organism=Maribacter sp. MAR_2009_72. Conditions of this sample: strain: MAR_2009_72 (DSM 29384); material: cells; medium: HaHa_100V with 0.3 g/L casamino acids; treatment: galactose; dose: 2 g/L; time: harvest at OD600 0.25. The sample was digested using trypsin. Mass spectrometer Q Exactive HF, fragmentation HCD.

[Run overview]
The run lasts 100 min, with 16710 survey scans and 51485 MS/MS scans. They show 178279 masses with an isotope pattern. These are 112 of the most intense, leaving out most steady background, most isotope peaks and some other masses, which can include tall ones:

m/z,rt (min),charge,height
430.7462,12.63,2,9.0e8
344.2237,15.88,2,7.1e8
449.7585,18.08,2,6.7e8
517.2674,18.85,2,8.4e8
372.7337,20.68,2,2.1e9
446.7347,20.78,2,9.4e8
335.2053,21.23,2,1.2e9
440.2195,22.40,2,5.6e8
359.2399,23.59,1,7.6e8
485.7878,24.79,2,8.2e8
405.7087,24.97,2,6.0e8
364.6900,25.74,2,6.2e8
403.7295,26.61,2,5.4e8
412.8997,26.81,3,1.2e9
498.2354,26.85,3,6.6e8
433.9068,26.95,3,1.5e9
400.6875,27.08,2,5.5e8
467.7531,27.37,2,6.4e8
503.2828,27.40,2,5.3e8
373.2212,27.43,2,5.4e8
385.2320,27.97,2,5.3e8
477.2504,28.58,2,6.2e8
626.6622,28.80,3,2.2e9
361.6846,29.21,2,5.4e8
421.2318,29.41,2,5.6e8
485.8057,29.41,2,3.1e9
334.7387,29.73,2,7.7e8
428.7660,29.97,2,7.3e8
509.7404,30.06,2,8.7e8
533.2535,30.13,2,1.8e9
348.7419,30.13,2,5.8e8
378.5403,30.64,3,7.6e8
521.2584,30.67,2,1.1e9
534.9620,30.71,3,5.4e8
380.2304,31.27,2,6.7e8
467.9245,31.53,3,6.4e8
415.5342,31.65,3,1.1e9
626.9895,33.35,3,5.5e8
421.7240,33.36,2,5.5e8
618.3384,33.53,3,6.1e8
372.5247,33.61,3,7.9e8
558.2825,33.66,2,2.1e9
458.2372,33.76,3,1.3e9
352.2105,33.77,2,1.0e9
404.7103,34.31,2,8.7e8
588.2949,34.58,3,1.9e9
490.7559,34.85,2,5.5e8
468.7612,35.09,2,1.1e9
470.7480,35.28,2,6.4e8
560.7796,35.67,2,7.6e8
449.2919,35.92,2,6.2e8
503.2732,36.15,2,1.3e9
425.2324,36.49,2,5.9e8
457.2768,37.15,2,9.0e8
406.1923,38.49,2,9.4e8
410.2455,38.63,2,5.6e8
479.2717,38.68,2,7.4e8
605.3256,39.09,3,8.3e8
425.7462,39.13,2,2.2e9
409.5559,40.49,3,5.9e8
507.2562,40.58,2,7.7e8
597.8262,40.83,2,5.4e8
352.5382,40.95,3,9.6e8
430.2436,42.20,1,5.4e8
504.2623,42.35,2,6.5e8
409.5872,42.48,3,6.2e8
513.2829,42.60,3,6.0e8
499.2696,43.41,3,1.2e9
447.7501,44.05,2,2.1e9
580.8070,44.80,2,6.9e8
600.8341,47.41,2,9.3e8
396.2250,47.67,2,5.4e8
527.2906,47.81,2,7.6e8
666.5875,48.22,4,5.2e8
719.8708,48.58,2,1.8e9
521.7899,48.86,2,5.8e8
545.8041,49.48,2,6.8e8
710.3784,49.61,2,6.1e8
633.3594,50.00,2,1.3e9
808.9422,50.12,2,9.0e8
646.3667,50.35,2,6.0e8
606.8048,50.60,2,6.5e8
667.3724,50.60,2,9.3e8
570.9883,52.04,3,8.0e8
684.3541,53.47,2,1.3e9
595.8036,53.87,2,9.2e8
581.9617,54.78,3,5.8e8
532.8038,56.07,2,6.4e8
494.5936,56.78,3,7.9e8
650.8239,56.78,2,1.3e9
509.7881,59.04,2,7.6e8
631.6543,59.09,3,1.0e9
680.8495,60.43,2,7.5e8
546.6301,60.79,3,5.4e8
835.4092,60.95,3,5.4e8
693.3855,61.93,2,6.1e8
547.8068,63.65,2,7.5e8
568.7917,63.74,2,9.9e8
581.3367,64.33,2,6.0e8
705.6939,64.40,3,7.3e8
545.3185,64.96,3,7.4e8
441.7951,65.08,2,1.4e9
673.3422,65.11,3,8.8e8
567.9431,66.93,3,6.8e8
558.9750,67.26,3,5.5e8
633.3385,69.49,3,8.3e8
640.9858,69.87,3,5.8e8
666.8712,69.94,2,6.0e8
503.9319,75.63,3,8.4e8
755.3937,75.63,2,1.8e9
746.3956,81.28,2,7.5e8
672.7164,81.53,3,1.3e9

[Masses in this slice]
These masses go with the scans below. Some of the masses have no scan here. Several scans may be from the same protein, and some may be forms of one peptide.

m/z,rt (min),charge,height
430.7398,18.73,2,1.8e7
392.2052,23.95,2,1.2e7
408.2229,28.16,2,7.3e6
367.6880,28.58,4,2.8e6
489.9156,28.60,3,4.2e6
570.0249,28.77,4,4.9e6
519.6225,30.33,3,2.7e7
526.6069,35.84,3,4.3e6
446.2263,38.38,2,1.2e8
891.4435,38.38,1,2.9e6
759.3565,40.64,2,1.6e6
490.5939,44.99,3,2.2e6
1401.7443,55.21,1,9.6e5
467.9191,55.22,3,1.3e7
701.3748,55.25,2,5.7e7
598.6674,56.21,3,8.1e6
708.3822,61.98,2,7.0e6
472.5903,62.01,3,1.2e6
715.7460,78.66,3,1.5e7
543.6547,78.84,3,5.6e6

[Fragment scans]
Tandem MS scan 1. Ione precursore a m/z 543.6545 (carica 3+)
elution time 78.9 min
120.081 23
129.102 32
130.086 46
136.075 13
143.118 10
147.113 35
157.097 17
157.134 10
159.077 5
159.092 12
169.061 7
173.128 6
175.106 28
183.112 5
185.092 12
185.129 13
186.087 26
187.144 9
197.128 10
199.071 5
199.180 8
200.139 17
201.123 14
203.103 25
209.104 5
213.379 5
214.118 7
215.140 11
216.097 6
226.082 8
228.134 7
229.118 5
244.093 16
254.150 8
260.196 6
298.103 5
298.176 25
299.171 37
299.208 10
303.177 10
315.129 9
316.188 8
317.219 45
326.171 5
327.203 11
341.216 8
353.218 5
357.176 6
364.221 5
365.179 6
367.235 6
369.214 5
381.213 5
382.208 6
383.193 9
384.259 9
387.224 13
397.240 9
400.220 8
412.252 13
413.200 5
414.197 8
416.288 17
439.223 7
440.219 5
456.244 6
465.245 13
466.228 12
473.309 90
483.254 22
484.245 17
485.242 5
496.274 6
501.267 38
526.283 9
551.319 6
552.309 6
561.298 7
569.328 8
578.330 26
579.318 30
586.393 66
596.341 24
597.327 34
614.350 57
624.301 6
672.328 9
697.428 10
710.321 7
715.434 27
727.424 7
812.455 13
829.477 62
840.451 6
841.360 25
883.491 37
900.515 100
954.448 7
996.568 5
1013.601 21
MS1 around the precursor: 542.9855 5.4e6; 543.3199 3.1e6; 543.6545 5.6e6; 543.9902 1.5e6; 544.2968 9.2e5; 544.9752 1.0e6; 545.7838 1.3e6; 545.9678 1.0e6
Annotation: no ion series assigned
What it could be: none found

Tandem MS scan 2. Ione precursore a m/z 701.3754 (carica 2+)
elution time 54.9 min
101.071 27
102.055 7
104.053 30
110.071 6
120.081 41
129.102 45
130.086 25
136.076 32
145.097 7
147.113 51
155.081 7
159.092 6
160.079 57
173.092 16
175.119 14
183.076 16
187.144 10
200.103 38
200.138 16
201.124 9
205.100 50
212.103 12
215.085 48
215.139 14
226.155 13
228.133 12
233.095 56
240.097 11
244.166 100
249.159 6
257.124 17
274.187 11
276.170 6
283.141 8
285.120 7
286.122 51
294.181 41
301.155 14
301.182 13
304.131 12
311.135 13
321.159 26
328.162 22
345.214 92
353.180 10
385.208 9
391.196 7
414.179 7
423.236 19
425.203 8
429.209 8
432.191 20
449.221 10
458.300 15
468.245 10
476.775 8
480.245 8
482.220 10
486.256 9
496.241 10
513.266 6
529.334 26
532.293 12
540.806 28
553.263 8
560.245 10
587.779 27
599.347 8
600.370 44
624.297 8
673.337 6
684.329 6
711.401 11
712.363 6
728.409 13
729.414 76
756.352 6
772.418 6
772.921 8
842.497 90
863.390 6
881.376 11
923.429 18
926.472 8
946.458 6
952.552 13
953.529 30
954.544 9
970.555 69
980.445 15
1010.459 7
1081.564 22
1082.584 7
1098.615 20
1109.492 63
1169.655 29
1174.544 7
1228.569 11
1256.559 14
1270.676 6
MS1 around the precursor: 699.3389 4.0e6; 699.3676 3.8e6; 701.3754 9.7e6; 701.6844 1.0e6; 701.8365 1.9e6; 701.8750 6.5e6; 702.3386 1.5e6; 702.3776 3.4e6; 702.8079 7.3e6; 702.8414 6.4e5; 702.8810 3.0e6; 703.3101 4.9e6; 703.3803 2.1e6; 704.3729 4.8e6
Annotation: 101.071 (imm. Q), 102.055 (imm. E), 104.053 (imm. M), 129.102 (y1-H2O), 130.086 (y1-NH3), 145.097 (TA-CO internal), 147.113 (y1), 155.081 (TA-H2O internal), 173.092 (TA internal), 187.144 (IT-CO internal), 200.103 (AQ internal), 205.100 (a2), 215.085 (b2-H2O), 215.139 (IT internal), 226.155 (y2-H2O), 233.095 (b2), 244.166 (y2), 257.124 (QQ internal), 286.122 (b3-H2O), 304.131 (b3), 328.162 (AQQ internal), 345.214 (y3), 385.208 (LEAA internal), 414.179 (b4-H2O), 429.209 (TAQQ internal), 432.191 (b4), 458.300 (y4), 476.775 (y9-H2O(2+)), 529.334 (y5), 540.806 (y10-H2O(2+)), 560.245 (b5), 600.370 (y6), 673.337 (b6), 711.401 (y7-H2O), 729.414 (y7), 842.497 (y8), 952.552 (y9-H2O), 953.529 (y9-NH3), 970.555 (y9), 1098.615 (y10), 1169.655 (y11)
What it could be:
1) MTAQQLEAAITPK, 0.99

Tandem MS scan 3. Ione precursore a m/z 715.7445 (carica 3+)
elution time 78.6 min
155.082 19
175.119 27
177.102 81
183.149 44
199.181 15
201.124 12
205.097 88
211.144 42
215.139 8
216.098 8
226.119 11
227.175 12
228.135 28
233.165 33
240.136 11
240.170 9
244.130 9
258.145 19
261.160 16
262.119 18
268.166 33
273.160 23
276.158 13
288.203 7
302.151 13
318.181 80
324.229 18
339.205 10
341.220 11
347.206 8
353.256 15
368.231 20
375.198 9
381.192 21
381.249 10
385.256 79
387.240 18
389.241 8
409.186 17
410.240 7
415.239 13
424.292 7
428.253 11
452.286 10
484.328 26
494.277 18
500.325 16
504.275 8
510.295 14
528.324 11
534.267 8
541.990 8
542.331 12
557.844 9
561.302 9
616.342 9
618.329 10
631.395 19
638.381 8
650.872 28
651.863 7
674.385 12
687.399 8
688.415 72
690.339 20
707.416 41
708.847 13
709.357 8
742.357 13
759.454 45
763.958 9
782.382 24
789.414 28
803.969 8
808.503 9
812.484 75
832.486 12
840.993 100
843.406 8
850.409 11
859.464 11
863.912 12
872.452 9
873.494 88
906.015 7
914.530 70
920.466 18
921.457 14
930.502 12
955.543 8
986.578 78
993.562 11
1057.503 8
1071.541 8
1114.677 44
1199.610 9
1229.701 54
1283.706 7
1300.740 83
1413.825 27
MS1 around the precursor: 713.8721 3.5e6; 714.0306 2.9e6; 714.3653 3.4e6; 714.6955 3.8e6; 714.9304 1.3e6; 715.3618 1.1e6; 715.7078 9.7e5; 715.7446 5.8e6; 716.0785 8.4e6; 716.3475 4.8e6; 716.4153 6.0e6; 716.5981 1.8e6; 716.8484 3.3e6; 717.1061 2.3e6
Annotation: 155.082 (GP internal), 175.119 (y1), 177.102 (a2), 183.149 (PL-CO internal), 199.181 (LL-CO internal), 205.097 (b2), 211.144 (PL internal), 227.175 (LL internal), 228.135 (LN internal), 233.165 (FI-CO internal), 244.130 (DK internal), 261.160 (FI internal), 268.166 (GPL internal), 288.203 (y2), 302.151 (FGP internal), 318.181 (b3), 324.229 (PLL internal), 368.231 (y3-NH3), 381.249 (GPLL internal), 385.256 (y3), 428.253 (LADK internal), 484.328 (y4), 510.295 (PLLAD internal), 557.844 (y10(2+)), 631.395 (y5), 650.872 (y12(2+)), 688.415 (y6), 707.416 (y13(2+)), 759.454 (y7), 763.958 (y14(2+)), 803.969 (y15-NH3(2+)), 812.484 (y15(2+)), 832.486 (y16-NH3(2+)), 840.993 (y16(2+)), 873.494 (y8), 906.015 (y17-NH3(2+)), 914.530 (y17(2+)), 986.578 (y9), 1114.677 (y10), 1229.701 (y11), 1283.706 (y12-NH3), 1300.740 (y12), 1413.825 (y13)
What it could be:
1) GFIFGPLLADKLNAGFVPIR, 0.99

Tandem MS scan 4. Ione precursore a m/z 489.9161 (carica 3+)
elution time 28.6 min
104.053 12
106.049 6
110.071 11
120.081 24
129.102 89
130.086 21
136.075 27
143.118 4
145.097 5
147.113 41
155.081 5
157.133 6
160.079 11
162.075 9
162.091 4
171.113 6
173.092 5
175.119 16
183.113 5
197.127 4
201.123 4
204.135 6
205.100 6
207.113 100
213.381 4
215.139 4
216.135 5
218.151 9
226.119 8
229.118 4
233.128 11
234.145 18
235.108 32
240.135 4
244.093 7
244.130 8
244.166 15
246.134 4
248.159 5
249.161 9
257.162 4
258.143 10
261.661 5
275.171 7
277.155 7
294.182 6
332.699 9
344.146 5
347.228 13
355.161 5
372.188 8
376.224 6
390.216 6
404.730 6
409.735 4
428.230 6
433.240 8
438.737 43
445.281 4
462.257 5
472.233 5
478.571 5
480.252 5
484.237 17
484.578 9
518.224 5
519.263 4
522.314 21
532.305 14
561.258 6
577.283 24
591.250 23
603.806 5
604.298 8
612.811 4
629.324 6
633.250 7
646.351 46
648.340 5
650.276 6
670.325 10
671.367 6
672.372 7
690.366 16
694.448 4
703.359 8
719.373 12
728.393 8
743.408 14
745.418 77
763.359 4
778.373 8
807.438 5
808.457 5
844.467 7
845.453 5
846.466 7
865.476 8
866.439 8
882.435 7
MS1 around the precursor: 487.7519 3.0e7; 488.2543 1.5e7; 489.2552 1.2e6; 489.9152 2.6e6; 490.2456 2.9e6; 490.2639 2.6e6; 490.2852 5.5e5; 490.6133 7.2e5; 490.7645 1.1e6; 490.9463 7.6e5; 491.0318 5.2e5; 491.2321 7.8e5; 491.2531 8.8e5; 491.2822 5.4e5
Annotation: 129.102 (y1-H2O), 130.086 (y1-NH3), 136.075 (imm. Y), 147.113 (y1), 216.135 (a2), 226.119 (b2-H2O), 234.145 (y2), 244.130 (b2), 344.146 (IDD internal), 347.228 (y3), 355.161 (b3-NH3), 372.188 (b3), 409.735 (y7(2+)), 462.257 (y4), 484.237 (prec-NH3(3+)), 518.224 (b4-NH3), 561.258 (b9(2+)), 577.283 (y5), 603.806 (y10-H2O(2+)), 604.298 (y10-NH3(2+)), 612.811 (y10(2+)), 633.250 (b5-NH3), 650.276 (b5), 670.325 (y11(2+)), 690.366 (y6), 778.373 (b6)
What it could be:
1) KDQYDKIDDLSK, 0.99

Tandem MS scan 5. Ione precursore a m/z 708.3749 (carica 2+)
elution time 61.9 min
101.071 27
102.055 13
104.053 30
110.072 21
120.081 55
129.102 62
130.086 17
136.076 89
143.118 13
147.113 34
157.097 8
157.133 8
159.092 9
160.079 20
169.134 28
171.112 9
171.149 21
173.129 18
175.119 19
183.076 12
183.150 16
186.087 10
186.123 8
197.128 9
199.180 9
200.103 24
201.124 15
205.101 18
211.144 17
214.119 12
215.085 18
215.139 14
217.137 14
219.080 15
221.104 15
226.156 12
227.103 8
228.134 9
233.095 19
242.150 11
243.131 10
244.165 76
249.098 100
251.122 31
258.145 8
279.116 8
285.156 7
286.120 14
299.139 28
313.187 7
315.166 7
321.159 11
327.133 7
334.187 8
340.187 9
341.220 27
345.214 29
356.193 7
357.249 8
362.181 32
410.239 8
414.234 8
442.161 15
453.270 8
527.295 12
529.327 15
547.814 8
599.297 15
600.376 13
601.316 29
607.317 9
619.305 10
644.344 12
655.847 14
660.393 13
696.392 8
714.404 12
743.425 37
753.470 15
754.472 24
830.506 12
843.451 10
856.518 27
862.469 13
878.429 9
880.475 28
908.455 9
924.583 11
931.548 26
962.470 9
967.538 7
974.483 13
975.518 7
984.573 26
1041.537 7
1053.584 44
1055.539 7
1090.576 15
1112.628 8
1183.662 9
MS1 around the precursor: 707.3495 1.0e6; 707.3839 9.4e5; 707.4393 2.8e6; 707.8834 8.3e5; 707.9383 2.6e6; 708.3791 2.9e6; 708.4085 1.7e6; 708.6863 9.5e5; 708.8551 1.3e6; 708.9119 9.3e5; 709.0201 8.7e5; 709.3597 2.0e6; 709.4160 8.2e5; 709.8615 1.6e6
Compared with scan 2, the neutral mass is about 14.00 Da heavier. Recurring here: scan 2's b2, y1, y2, y3, y5 and y6. Moved by the same mass: that scan's y7 to 743.425, y9 to 984.573, y10 to 1112.628, y11 to 1183.662.
Annotation: 101.071 (imm. Q), 104.053 (imm. M), 129.102 (y1-H2O), 130.086 (y1-NH3), 147.113 (y1), 205.101 (a2), 215.085 (b2-H2O), 226.156 (y2-H2O), 233.095 (b2), 244.165 (y2), 286.120 (b3-H2O), 345.214 (y3), 529.327 (y5), 547.814 (y10-H2O(2+)), 600.376 (y6), 743.425 (y7), 856.518 (y8), 967.538 (y9-NH3), 984.573 (y9), 1112.628 (y10), 1183.662 (y11)
What it could be:
1) MTAQQLE[Methyl]AAITPK, 0.90

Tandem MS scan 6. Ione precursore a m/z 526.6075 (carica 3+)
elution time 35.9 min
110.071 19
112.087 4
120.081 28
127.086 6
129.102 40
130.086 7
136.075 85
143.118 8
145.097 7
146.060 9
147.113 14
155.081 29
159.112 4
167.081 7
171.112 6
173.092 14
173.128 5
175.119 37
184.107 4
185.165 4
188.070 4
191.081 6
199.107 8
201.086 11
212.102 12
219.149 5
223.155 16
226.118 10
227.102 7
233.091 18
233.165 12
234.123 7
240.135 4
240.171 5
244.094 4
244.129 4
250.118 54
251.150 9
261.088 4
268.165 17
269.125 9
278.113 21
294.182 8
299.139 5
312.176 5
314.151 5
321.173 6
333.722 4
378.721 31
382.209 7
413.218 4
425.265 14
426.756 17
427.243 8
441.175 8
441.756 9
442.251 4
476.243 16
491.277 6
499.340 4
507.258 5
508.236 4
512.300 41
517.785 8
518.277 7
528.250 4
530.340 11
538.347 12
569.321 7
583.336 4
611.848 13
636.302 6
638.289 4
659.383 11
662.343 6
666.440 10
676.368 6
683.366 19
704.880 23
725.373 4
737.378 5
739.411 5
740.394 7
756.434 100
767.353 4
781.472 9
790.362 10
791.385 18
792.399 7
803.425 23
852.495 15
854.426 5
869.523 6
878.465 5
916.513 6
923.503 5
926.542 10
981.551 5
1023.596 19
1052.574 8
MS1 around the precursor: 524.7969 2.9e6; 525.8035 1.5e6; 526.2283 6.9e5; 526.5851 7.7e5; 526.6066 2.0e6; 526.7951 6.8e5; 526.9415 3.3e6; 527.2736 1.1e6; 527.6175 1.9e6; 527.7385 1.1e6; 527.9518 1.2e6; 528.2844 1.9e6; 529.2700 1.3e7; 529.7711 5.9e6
Annotation: 112.087 (imm. R-NH3), 136.075 (imm. Y), 175.119 (y1), 250.118 (a2), 261.088 (b2-NH3), 268.165 (PGL internal), 269.125 (NPG internal), 278.113 (b2), 378.721 (y6(2+)), 382.209 (NPGL internal), 441.175 (b3), 512.300 (y9(2+)), 530.340 (y4), 569.321 (y10(2+)), 659.383 (y5), 739.411 (y6-NH3), 756.434 (y6), 852.495 (y7-NH3), 869.523 (y7), 926.542 (y8), 1023.596 (y9)
What it could be:
1) NYYNPGLPEVQKR, 0.99

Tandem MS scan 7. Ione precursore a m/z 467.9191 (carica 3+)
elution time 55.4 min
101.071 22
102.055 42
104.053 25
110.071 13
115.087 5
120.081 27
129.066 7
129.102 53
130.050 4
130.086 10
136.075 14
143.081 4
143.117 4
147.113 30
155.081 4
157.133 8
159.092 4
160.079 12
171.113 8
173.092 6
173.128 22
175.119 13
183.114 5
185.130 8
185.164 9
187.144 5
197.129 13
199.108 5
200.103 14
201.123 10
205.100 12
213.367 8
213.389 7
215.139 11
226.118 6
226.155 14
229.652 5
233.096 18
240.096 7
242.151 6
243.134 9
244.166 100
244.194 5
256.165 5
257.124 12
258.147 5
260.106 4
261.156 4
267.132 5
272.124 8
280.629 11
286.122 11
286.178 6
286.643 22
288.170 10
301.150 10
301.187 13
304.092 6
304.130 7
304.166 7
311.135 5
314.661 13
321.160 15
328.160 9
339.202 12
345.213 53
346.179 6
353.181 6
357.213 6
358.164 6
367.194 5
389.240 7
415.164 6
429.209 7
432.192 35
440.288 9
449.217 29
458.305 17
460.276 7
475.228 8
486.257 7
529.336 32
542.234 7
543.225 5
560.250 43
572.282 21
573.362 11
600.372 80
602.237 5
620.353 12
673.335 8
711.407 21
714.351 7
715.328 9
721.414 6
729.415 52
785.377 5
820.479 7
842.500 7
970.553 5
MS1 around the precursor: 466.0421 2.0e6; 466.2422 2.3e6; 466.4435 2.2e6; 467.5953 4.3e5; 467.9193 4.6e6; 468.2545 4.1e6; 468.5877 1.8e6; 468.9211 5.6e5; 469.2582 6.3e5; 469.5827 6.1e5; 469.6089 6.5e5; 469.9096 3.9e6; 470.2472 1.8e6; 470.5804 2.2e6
Same neutral mass as scan 2, at another charge and at about the same time. Recurring here: scan 2's y1, y2, y3, y5, y6, y7, y8 and y9.
Annotation: 101.071 (imm. Q), 102.055 (imm. E), 104.053 (imm. M), 115.087 (AA-CO internal), 129.102 (y1-H2O), 130.086 (y1-NH3), 143.081 (AA internal), 147.113 (y1), 155.081 (TA-H2O internal), 157.133 (AI-CO internal), 171.113 (TP-CO internal), 173.092 (TA internal), 185.130 (AI internal), 187.144 (IT-CO internal), 197.129 (IT-H2O internal), 199.108 (TP internal), 200.103 (AQ internal), 205.100 (a2), 215.139 (IT internal), 226.155 (y2-H2O), 229.652 (y4(2+)), 233.096 (b2), 242.151 (QL internal), 243.134 (LE internal), 244.166 (y2), 256.165 (y5-H2O(2+)), 257.124 (QQ internal), 272.124 (EAA internal), 286.122 (b3-H2O), 286.178 (AIT internal), 301.150 (TAQ internal), 304.130 (b3), 328.160 (AQQ internal), 345.213 (y3), 357.213 (AAIT internal), 415.164 (b4-NH3), 429.209 (TAQQ internal), 432.192 (b4), 440.288 (y4-H2O), 529.336 (y5), 542.234 (b5-H2O), 543.225 (b5-NH3), 560.250 (b5), 600.372 (y6), 673.335 (b6), 711.407 (y7-H2O), 729.415 (y7), 842.500 (y8), 970.553 (y9)
What it could be:
1) MTAQQLEAAITPK, 0.99

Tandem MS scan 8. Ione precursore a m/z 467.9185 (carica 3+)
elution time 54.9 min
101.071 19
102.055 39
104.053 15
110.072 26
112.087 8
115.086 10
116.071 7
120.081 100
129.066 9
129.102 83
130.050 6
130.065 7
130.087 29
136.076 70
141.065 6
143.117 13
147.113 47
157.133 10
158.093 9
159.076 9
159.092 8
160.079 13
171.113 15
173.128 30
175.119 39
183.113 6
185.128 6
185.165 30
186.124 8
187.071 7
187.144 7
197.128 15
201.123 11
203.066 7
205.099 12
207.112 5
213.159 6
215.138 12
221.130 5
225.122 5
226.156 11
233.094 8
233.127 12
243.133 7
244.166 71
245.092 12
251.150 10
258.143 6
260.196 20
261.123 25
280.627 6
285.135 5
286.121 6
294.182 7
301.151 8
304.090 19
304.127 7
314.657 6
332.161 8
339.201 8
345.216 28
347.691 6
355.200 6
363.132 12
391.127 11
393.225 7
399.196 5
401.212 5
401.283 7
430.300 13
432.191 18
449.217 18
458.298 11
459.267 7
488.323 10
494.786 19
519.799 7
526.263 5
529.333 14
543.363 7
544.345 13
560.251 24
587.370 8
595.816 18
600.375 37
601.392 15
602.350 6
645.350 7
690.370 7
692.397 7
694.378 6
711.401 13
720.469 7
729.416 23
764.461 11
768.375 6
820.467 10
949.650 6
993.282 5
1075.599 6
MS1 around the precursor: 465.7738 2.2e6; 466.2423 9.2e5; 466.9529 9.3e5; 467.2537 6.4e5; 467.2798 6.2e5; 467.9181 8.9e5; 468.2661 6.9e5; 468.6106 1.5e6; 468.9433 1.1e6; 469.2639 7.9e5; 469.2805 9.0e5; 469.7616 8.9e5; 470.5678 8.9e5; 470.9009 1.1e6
The same precursor as scan 7. Recurring here: scan 7's b4, b5, y1, y2, y3, y5, y6 and y7.
Annotation: 101.071 (imm. Q), 102.055 (imm. E), 104.053 (imm. M), 129.102 (y1-H2O), 130.087 (y1-NH3), 147.113 (y1), 205.099 (a2), 226.156 (y2-H2O), 233.094 (b2), 244.166 (y2), 286.121 (b3-H2O), 301.151 (TAQ internal), 304.127 (b3), 345.216 (y3), 432.191 (b4), 458.298 (y4), 529.333 (y5), 560.251 (b5), 600.375 (y6), 711.401 (y7-H2O), 729.416 (y7)
What it could be:
1) MTAQQLEAAITPK, 0.99

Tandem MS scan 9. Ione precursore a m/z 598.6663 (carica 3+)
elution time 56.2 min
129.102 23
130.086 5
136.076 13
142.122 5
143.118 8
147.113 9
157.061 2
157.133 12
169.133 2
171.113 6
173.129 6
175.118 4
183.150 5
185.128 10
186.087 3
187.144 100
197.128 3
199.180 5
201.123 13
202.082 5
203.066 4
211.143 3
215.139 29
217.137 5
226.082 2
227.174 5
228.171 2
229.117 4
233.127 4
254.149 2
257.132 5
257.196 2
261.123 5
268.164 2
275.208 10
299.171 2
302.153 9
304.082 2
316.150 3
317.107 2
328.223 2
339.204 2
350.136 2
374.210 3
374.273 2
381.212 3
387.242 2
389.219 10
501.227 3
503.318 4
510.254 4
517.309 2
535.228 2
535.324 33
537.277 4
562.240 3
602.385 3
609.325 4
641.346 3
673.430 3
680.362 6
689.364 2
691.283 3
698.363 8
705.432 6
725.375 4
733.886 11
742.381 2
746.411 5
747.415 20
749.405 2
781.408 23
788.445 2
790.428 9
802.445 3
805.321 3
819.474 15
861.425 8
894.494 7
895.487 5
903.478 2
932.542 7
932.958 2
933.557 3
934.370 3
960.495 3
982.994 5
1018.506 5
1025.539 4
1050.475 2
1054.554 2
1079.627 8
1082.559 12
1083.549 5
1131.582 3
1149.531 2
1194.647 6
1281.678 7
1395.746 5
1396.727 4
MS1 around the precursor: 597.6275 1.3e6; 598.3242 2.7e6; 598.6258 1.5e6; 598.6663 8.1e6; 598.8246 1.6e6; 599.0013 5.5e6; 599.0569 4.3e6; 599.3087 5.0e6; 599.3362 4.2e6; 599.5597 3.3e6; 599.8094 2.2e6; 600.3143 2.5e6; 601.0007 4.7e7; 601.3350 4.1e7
Annotation: 129.102 (y1-H2O), 130.086 (y1-NH3), 136.076 (imm. Y), 143.118 (GL-CO internal), 147.113 (y1), 157.133 (IA-CO internal), 171.113 (GL internal), 183.150 (LP-CO internal), 185.128 (IA internal), 186.087 (AN internal), 187.144 (a2), 197.128 (b2-H2O), 199.180 (II-CO internal), 202.082 (NS internal), 203.066 (SD internal), 211.143 (LP internal), 215.139 (b2), 227.174 (II internal), 233.127 (PY-CO internal), 257.196 (y2-H2O), 261.123 (PY internal), 268.164 (y4(2+)), 275.208 (y2), 299.171 (IAN internal), 317.107 (NSD internal), 328.223 (b3), 350.136 (SDF internal), 374.210 (LPY internal), 389.219 (PYK internal), 517.309 (y4-H2O), 535.324 (y4), 641.346 (y11(2+)), 689.364 (y12-H2O(2+)), 698.363 (y12(2+)), 705.432 (y6), 725.375 (y13-NH3(2+)), 733.886 (y13(2+)), 790.428 (y14(2+)), 802.445 (y7-NH3), 819.474 (y7), 1079.627 (y9), 1194.647 (y10), 1281.678 (y11)
What it could be:
1) TIIANSDFLNGLPYKK, 0.99

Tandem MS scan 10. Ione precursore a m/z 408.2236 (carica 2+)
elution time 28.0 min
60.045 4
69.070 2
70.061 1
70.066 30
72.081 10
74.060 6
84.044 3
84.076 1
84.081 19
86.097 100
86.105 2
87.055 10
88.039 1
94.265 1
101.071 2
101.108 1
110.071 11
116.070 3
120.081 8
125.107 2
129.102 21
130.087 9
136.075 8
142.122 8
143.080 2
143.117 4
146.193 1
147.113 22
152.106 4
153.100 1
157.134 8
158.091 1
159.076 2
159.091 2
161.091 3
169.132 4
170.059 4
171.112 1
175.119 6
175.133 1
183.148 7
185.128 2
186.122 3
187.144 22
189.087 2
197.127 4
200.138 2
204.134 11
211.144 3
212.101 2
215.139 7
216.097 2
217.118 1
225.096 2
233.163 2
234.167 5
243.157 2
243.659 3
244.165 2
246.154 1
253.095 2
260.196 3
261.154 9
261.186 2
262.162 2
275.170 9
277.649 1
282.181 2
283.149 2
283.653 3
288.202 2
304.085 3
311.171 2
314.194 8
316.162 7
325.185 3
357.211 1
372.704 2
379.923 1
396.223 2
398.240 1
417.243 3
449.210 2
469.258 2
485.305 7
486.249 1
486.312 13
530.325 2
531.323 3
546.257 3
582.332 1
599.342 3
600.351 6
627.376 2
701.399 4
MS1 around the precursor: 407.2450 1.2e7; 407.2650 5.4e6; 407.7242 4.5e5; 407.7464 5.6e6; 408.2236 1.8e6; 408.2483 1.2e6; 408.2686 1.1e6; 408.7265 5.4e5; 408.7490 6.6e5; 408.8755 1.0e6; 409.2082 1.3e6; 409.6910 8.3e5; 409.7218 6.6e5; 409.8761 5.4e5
Annotation: 70.066 (imm. P), 74.060 (imm. T), 86.097 (imm. L/I), 87.055 (a1), 158.091 (y1-NH3), 175.119 (y1), 216.097 (b2), 243.659 (y4(2+)), 288.202 (y2), 486.312 (y4), 582.332 (y5-H2O), 600.351 (y5), 701.399 (y6)
What it could be:
1) NTNPTIR, 0.60
2) something else, 0.40

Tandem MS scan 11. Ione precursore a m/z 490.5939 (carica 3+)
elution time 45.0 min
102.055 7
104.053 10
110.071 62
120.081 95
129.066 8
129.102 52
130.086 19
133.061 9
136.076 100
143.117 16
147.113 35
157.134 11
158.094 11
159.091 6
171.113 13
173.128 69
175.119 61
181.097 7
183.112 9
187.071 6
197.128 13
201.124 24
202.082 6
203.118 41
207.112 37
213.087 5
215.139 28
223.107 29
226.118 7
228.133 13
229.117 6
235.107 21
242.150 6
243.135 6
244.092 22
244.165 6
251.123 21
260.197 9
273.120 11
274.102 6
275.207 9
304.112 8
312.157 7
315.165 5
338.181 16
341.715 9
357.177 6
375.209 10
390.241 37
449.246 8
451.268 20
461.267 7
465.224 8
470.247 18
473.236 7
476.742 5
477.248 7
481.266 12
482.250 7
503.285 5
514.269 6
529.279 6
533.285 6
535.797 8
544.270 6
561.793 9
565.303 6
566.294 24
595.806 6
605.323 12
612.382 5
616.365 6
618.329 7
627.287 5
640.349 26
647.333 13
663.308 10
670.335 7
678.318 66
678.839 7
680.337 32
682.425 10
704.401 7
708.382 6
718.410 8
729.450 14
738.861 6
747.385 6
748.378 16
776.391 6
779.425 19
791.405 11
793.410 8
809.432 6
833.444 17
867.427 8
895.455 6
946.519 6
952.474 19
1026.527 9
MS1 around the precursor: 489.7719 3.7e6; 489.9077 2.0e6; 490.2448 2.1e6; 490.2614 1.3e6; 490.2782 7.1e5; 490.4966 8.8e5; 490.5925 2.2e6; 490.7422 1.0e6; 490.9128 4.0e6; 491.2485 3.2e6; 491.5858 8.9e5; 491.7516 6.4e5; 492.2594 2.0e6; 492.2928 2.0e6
Annotation: 102.055 (imm. E), 120.081 (imm. F), 129.102 (y1-H2O), 130.086 (y1-NH3), 136.076 (imm. Y), 147.113 (y1), 207.112 (a2), 228.133 (GLG internal), 235.107 (b2), 242.150 (AIG internal), 315.165 (y3-H2O), 461.267 (y4), 476.742 (y9(2+)), 533.285 (y10(2+)), 561.793 (y11(2+)), 595.806 (b12-H2O(2+)), 618.329 (y12(2+)), 647.333 (y6), 748.378 (y7), 895.455 (y8), 952.474 (y9)
What it could be:
1) YAIGLGFTGEKADK, 0.99
Probable co-eluting peptide: SYIINLEK (2+, m/z 490.28): 503.285 (y4), 616.365 (y5), 704.401 (b6), 729.450 (y6), 833.444 (b7)

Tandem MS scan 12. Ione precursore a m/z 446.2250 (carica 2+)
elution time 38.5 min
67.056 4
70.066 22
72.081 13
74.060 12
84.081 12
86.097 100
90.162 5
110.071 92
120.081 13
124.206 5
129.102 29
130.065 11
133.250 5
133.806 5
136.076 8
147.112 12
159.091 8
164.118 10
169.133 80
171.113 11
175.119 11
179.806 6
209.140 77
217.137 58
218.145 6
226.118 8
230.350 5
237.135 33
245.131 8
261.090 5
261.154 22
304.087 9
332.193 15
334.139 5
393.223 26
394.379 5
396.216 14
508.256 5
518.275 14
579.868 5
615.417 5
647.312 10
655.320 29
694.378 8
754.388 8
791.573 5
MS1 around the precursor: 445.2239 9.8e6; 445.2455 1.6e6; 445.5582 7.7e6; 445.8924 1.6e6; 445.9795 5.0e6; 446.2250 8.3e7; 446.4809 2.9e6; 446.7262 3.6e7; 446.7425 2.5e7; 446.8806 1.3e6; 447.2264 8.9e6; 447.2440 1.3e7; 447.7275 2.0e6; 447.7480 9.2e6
Annotation: 72.081 (imm. V), 110.071 (imm. H), 120.081 (imm. F), 175.119 (y1), 209.140 (a2), 237.135 (b2), 334.139 (FDA internal), 393.223 (y3), 508.256 (y4), 655.320 (y5), 754.388 (y6)
What it could be:
1) HVFDAFR, 0.90

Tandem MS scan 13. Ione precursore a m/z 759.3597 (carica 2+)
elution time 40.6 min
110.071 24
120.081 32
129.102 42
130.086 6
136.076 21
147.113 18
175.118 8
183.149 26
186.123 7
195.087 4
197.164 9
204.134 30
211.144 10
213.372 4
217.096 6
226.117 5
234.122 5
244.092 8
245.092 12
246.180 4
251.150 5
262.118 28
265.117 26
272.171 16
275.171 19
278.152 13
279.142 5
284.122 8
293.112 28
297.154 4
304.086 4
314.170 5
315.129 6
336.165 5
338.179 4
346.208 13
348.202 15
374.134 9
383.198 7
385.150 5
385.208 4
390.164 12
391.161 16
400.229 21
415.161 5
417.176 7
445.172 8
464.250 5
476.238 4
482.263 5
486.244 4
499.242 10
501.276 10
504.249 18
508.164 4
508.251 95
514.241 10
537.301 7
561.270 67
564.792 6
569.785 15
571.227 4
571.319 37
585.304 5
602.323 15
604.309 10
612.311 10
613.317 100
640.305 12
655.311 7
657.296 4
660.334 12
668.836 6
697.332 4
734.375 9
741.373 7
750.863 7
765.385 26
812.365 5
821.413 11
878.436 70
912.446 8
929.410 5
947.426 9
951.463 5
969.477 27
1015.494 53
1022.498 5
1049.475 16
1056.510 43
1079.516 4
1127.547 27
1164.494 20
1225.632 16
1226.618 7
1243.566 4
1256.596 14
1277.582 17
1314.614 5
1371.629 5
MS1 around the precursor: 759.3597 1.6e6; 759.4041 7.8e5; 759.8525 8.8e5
Annotation: 120.081 (imm. F), 136.076 (imm. Y), 175.118 (y1), 234.122 (a2), 245.092 (b2-NH3), 262.118 (b2), 315.129 (NEA internal), 374.134 (b3-NH3), 383.198 (y6(2+)), 391.161 (b3), 400.229 (y3), 445.172 (b4-NH3), 476.238 (y8-H2O(2+)), 501.276 (y4), 585.304 (y5-NH3), 602.323 (y5), 765.385 (y6), 912.446 (y7), 951.463 (y8-H2O), 969.477 (y8), 1056.510 (y9), 1127.547 (y10), 1256.596 (y11)
What it could be:
1) FNEASGFYTTPQR, 0.90

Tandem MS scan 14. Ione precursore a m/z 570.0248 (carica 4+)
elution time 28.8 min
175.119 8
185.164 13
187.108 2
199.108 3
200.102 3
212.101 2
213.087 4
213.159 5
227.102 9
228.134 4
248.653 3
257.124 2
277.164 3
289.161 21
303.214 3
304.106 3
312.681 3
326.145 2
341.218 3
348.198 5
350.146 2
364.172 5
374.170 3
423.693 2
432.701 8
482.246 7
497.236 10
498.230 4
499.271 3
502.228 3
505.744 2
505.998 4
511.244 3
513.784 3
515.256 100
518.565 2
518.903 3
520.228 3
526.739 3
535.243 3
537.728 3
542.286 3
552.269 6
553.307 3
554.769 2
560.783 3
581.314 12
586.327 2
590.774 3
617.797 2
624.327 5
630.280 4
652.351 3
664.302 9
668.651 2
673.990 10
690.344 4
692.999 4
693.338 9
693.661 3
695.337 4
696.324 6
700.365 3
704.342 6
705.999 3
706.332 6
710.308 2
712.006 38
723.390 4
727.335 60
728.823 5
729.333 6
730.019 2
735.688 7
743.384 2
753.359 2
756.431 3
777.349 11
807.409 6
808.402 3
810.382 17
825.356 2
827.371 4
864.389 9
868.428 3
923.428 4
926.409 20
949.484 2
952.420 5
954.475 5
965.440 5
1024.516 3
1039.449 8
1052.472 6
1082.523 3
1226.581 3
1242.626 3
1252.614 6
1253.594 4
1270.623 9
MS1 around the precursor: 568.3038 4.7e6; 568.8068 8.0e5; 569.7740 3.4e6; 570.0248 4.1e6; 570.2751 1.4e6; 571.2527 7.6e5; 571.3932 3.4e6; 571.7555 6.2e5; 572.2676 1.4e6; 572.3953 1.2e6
Annotation: 175.119 (y1), 199.108 (PE-CO internal), 200.102 (b3), 212.101 (PN internal), 213.087 (PD internal), 227.102 (PE internal), 257.124 (b4), 289.161 (y2), 326.145 (STH internal), 350.146 (HPD internal), 364.172 (y6(2+)), 374.170 (PEF internal), 423.693 (y7-H2O(2+)), 432.701 (y7(2+)), 498.230 (y4-NH3), 502.228 (PEFQ internal), 515.256 (y4), 518.565 (y13(3+)), 518.903 (y13(3+) M+1), 526.739 (y9(2+)), 590.774 (y10(2+)), 624.327 (b7), 630.280 (y5), 664.302 (y11(2+)), 673.990 (y17(3+)), 692.999 (y18(3+)), 693.338 (y18(3+) M+1), 710.308 (y6-NH3), 712.006 (y19(3+)), 723.390 (b8), 727.335 (y6), 728.823 (y12(2+)), 735.688 (y20(3+)), 777.349 (y13(2+)), 864.389 (y7), 949.484 (b10), 965.440 (y8), 1052.472 (y9)
What it could be:
1) AAGGPNRVPEFQSTHPDPENR picked at isotope +1, 0.99

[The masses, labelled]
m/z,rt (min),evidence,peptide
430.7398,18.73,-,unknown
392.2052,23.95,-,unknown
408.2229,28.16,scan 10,NTNPTIR (uncertain)
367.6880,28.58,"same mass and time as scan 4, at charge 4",KDQYDKIDDLSK
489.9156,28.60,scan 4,KDQYDKIDDLSK
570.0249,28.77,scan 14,AAGGPNRVPEFQSTHPDPENR picked at isotope +1
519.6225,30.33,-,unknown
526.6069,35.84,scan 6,NYYNPGLPEVQKR
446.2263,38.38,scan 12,HVFDAFR
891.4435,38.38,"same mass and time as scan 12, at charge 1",HVFDAFR
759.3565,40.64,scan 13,FNEASGFYTTPQR
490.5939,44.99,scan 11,YAIGLGFTGEKADK
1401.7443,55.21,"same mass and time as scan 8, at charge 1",MTAQQLEAAITPK
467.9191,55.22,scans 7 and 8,MTAQQLEAAITPK
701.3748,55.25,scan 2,MTAQQLEAAITPK
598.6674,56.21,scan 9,TIIANSDFLNGLPYKK
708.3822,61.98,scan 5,MTAQQLE[Methyl]AAITPK
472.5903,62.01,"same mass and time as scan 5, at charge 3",MTAQQLE[Methyl]AAITPK
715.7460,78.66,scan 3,GFIFGPLLADKLNAGFVPIR
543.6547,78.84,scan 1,unknown